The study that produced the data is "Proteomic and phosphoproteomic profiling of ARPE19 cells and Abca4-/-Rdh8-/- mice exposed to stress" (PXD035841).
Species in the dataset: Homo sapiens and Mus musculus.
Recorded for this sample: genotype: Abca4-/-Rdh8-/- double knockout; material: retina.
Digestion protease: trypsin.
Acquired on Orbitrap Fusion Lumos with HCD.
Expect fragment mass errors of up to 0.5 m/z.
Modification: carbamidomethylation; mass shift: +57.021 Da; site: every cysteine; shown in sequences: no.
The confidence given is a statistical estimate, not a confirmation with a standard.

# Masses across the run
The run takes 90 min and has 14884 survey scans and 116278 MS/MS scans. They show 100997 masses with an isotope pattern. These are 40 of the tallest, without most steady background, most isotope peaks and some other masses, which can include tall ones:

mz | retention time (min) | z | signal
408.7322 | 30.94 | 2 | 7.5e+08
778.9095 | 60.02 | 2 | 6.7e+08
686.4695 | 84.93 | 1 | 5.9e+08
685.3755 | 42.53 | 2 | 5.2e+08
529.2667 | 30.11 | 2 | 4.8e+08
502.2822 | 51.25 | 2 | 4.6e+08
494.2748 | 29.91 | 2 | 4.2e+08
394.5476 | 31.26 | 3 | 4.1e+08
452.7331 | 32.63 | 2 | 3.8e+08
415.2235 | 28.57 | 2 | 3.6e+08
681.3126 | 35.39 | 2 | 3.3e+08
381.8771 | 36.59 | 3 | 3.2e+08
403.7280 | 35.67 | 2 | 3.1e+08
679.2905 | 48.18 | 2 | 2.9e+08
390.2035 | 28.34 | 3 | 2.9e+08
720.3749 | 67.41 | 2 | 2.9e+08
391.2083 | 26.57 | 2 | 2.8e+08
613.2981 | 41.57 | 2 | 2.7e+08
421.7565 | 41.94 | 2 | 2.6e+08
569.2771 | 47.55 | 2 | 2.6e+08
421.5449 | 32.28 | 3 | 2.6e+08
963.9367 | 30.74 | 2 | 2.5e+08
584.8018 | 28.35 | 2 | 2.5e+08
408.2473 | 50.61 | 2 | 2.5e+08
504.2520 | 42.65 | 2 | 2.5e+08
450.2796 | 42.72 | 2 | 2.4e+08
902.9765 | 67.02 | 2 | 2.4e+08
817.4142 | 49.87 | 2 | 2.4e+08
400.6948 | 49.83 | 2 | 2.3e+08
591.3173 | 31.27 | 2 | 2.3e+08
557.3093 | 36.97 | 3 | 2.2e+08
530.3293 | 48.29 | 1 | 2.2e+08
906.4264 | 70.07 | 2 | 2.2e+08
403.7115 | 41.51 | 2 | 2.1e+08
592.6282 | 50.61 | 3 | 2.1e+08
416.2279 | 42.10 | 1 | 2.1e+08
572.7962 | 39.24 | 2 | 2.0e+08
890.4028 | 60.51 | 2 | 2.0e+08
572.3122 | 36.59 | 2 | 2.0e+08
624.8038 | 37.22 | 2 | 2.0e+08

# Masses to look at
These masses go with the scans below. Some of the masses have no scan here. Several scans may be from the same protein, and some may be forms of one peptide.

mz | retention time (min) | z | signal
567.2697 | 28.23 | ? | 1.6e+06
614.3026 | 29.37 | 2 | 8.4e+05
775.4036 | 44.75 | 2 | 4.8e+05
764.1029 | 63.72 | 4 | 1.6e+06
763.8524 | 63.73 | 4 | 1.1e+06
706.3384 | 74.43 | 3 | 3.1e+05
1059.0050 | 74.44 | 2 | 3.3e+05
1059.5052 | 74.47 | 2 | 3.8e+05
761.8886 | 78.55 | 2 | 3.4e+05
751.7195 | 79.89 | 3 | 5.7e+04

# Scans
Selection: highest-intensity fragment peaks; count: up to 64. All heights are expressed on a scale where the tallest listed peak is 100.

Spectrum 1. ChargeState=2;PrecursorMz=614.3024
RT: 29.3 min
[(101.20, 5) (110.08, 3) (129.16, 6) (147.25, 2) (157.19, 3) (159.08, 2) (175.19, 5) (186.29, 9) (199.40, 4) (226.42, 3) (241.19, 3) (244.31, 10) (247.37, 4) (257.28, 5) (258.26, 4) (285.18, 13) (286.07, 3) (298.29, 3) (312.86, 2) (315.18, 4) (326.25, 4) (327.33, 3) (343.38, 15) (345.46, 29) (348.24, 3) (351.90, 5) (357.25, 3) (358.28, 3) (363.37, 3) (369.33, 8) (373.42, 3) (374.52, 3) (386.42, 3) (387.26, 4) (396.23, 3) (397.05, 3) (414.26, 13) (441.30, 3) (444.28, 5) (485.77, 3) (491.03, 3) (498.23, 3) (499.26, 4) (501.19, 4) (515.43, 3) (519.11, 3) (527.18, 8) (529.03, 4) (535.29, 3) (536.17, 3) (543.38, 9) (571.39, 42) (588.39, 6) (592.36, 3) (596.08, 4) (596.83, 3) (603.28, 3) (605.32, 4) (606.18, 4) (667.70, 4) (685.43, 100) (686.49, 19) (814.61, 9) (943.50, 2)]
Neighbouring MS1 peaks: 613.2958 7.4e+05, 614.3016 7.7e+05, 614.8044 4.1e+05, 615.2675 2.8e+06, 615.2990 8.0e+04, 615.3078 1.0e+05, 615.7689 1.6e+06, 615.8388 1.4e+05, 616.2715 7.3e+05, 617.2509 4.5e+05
Fragment matches:
175.19: y1
588.39: y6
685.43: y7
943.50: y9
285.18: b3
543.38: b5
326.25: y3-17
571.39: y6-17
129.16: a2
257.28: a3
386.42: a4
515.43: a5
343.38: y3 or y7^2
414.26: b4 or y4
814.61: y8 or b8
686.49: y7+i
Suggested sequence: VGQEEPSSAPAR
How sure: 0.99
Source protein: Calcium-binding protein 4 (Cabp4, Q8VHC5)

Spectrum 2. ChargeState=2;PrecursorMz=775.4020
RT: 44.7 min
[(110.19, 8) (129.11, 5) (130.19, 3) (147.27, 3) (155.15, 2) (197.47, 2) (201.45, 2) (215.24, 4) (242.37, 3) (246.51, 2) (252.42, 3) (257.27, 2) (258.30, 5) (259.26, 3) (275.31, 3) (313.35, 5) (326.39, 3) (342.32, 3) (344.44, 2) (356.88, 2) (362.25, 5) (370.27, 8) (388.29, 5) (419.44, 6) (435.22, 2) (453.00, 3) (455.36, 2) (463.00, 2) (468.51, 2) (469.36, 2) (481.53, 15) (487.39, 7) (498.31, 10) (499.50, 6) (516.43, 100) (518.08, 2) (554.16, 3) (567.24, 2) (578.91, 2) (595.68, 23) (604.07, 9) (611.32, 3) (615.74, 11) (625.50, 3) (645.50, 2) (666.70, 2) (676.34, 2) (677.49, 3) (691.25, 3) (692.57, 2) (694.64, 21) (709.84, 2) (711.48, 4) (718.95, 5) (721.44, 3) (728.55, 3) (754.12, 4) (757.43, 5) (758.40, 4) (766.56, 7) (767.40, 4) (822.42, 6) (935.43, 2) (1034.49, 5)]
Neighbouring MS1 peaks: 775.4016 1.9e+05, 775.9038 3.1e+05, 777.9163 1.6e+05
Fragment matches:
147.27: y1
275.31: y2
362.25: y3
419.44: y4
516.43: y5
615.74: y6
728.55: y7
604.07: y11^2
215.24: b2
481.53: b4
694.64: b6
822.42: b7
257.27: y2-18
258.30: y2-17
498.31: y5-18
711.48: y7-17
326.39: b3-18
677.49: b6-17
110.19: Imm-H
Suggested sequence: (+42.01)-ATEHNVQLVPGSQK
How sure: 0.99
Source protein: Calcium-binding protein 4 (Cabp4, Q8VHC5)

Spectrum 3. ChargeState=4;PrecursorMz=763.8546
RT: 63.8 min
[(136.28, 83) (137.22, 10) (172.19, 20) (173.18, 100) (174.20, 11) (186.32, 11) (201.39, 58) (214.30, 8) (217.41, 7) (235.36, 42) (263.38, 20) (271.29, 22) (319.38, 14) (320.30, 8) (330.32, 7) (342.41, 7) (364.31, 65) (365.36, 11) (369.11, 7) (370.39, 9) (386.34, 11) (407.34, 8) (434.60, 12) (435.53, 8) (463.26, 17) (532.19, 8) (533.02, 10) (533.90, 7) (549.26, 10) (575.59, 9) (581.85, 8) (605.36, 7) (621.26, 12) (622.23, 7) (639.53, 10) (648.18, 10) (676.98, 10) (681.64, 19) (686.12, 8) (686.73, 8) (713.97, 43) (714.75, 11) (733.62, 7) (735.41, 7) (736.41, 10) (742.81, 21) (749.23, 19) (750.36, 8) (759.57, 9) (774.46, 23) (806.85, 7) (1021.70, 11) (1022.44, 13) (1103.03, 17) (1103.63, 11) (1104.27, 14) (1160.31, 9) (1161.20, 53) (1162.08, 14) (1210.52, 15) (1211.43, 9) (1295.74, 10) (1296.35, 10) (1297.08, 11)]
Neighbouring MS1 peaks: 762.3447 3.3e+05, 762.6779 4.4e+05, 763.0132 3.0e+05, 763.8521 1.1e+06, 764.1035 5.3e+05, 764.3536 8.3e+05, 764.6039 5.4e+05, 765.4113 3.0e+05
Fragment matches:
532.19: y5
749.23: y7
686.12: y12^2
806.85: y14^2
605.36: y16^3
1021.70: y19^2
681.64: y19^3
1103.03: y20^2
774.46: y21^3
1210.52: y22^2
1295.74: y24^2
201.39: b2
364.31: b3
463.26: b4
733.62: b7
271.29: y2-18
173.18: a2
759.57: precursor-18^4
136.28: Imm-Y
365.36: b3+i
750.36: y7+i
Suggested sequence: SIYVGNVDYGATAEELEAHFHGCGSVNR
How sure: 0.99
Source protein: Polyadenylate-binding protein 2 (Pabpn1, Q8CCS6) (or a close relative)

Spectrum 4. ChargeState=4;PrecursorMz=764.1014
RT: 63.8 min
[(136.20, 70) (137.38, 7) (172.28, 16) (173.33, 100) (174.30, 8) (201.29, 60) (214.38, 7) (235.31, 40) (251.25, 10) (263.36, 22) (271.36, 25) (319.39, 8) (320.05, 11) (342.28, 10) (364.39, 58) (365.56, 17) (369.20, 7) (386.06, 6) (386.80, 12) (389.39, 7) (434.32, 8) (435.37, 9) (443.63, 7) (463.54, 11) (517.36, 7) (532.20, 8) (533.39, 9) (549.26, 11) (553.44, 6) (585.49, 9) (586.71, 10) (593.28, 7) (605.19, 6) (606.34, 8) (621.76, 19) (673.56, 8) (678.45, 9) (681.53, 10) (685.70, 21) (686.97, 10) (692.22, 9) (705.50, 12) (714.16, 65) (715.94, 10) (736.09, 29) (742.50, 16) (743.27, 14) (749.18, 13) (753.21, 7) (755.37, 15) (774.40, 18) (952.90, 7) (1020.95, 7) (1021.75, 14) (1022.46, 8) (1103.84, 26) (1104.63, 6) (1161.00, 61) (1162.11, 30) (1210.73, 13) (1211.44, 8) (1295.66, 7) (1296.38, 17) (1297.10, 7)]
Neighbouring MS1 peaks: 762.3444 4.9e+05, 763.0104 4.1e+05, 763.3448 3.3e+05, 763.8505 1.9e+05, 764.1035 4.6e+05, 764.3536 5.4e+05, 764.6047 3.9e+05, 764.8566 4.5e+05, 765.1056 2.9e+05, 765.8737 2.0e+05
Fragment matches:
532.20: y5
692.22: y6
517.36: y9^2
621.76: y11^2
742.50: y13^2
605.19: y16^3
1021.75: y19^2
681.53: y19^3
736.09: y20^3
1161.00: y21^2
774.40: y21^3
1295.66: y24^2
201.29: b2
364.39: b3
463.54: b4
271.36: y2-18
173.33: a2
705.50: a7
136.20: Imm-Y
365.56: b3+i
Suggested sequence: SIYVGNVDYGATAEELEAHFHGCGSVNR with an M+1 precursor
How sure: 0.45
Could also be: SIYVGN(+0.98)VDYGATAEELEAHFHGCGSVNR (confidence 0.10); something unlisted (confidence 0.45)
The extra dalton could be deamidation or an isotope peak.
Source protein: Polyadenylate-binding protein 2 (Pabpn1, Q8CCS6) (or a close relative), if the peptide is right

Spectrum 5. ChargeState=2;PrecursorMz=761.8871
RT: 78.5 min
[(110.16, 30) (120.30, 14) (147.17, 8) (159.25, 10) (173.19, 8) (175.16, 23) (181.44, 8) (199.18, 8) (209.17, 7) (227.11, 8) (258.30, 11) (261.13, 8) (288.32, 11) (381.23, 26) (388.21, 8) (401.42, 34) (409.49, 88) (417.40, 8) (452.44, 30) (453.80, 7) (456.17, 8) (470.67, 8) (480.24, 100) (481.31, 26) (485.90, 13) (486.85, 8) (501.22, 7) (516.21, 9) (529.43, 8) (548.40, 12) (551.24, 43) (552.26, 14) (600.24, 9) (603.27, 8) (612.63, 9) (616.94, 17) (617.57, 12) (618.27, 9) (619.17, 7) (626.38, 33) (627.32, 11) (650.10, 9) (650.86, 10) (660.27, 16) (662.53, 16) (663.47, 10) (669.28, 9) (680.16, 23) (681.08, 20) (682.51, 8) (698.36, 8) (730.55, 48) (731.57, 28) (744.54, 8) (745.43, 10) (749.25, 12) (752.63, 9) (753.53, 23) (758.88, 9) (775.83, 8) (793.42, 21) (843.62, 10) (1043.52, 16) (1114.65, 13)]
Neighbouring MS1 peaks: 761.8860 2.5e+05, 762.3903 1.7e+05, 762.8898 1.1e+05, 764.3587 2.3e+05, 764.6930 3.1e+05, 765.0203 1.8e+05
Fragment matches:
147.17: y1
480.24: y4
551.24: y5
680.16: y6
793.42: y7
401.42: b4
730.55: b7
1043.52: b10
159.25: a2
481.31: y4+i
552.26: y5+i
731.57: b7+i
Suggested sequence: EGDVLDTLEALGYK
How sure: 0.95
Source protein: Protein FAM98B (Fam98b, Q80VD1)

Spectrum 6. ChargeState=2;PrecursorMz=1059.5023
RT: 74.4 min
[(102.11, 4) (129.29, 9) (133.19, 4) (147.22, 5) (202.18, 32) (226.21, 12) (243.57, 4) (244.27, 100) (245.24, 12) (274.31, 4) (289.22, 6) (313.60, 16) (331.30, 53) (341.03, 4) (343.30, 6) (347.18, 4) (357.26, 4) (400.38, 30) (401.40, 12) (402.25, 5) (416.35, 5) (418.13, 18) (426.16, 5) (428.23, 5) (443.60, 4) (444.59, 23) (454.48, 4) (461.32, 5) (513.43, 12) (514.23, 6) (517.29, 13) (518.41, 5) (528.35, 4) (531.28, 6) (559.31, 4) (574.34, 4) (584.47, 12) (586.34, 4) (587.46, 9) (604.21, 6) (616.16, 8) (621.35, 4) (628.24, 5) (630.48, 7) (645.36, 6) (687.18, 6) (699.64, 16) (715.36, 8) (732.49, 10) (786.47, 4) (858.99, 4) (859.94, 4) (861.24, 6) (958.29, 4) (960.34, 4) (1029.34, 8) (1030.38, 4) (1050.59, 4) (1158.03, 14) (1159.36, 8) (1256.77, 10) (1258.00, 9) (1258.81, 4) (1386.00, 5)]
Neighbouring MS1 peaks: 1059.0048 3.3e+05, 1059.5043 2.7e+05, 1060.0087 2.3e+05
Fragment matches:
147.22: y1
244.27: y2
343.30: y3
400.38: y4
513.43: y5
584.47: y6
699.64: y7
1029.34: y10
1256.77: y12
1386.00: y13
202.18: b2
331.30: b3
444.59: b4
604.21: b5
732.49: b6
861.24: b7
960.34: b8
129.29: y1-18
226.21: y2-18
426.16: b4-18
586.34: b5-18
587.46: b5-17
715.36: b6-17
416.35: a4
401.40: y4+i
1030.38: y10+i
Suggested sequence: NSEICQEVQAVCDALGVPK with an M+1 precursor
How sure: 0.90
Source protein: Protein FAM98B (Fam98b, Q80VD1)

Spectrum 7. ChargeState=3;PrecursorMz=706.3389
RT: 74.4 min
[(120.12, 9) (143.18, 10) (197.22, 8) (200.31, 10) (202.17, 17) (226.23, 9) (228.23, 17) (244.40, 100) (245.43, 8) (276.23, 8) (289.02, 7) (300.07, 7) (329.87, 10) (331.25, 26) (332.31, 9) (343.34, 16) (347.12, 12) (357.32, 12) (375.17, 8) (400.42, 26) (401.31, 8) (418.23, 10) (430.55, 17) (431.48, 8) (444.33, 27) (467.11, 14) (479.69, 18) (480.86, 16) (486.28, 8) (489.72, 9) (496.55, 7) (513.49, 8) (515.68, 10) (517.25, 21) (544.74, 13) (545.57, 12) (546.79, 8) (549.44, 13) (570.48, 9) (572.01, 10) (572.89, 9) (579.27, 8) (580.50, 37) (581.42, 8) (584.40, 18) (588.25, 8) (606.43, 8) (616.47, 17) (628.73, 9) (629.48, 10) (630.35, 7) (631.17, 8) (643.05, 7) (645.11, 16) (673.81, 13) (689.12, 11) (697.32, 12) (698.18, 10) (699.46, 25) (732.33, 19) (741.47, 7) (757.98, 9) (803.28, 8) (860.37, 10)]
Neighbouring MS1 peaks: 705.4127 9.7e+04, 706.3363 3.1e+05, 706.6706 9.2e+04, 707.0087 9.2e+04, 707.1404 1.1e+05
Fragment matches:
244.40: y2
343.34: y3
400.42: y4
513.49: y5
584.40: y6
699.46: y7
515.68: y10^2
579.27: y11^2
202.17: b2
331.25: b3
444.33: b4
732.33: b6
544.74: b9^2
580.50: b10^2
226.23: y2-18
401.31: y4+i
Suggested sequence: NSEICQEVQAVCDALGVPK
How sure: 0.99
Source protein: Protein FAM98B (Fam98b, Q80VD1)

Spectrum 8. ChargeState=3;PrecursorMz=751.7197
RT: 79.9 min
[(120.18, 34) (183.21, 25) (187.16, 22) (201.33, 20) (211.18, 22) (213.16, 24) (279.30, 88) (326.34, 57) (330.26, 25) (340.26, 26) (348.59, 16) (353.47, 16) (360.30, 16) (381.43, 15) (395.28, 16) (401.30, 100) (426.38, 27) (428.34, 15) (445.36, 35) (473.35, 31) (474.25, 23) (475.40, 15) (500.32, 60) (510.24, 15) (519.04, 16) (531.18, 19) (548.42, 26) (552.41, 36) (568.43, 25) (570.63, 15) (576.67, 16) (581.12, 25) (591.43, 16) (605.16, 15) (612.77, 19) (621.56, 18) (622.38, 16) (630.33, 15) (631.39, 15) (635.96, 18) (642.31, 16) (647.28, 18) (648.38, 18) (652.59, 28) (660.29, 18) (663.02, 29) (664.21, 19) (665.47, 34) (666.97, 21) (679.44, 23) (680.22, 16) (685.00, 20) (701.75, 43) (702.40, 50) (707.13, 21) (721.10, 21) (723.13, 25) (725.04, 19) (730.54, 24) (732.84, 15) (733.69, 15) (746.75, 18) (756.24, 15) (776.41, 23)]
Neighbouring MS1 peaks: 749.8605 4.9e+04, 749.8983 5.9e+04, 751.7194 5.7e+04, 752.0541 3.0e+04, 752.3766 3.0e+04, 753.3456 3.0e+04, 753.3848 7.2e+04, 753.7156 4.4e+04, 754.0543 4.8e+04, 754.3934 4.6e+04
Fragment matches:
548.42: y4
776.41: y6
701.75: y12^2
552.41: b6
665.47: b7
401.30: y3-18
Suggested sequence: QAAPALLGEPLEGTELDEMLR
How sure: 0.90
Source protein: Calcium-binding protein 4 (Cabp4, Q8VHC5)

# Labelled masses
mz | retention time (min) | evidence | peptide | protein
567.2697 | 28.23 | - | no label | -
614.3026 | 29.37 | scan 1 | VGQEEPSSAPAR | Cabp4
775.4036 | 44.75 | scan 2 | (+42.01)-ATEHNVQLVPGSQK | Cabp4
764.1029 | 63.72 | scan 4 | SIYVGNVDYGATAEELEAHFHGCGSVNR with an M+1 precursor (only a guess) | Pabpn1 (or a close relative), if the peptide is right
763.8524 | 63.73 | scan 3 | SIYVGNVDYGATAEELEAHFHGCGSVNR | Pabpn1 (or a close relative)
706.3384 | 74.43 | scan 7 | NSEICQEVQAVCDALGVPK | Fam98b
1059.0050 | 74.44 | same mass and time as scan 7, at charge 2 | NSEICQEVQAVCDALGVPK | Fam98b
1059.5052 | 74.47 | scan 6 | NSEICQEVQAVCDALGVPK with an M+1 precursor | Fam98b
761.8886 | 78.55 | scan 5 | EGDVLDTLEALGYK | Fam98b
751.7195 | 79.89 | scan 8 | QAAPALLGEPLEGTELDEMLR | Cabp4

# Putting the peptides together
- Scans 1, 2 and 8: 3 peptides of Calcium-binding protein 4 (Cabp4, Q8VHC5). These scans cover residues 2-15, 74-85 and 229-249 of its 271 residues.
- Scans 5, 6 and 7: 2 peptides of Protein FAM98B (Fam98b, Q80VD1). These scans cover residues 13-26 and 143-161 of its 429 residues.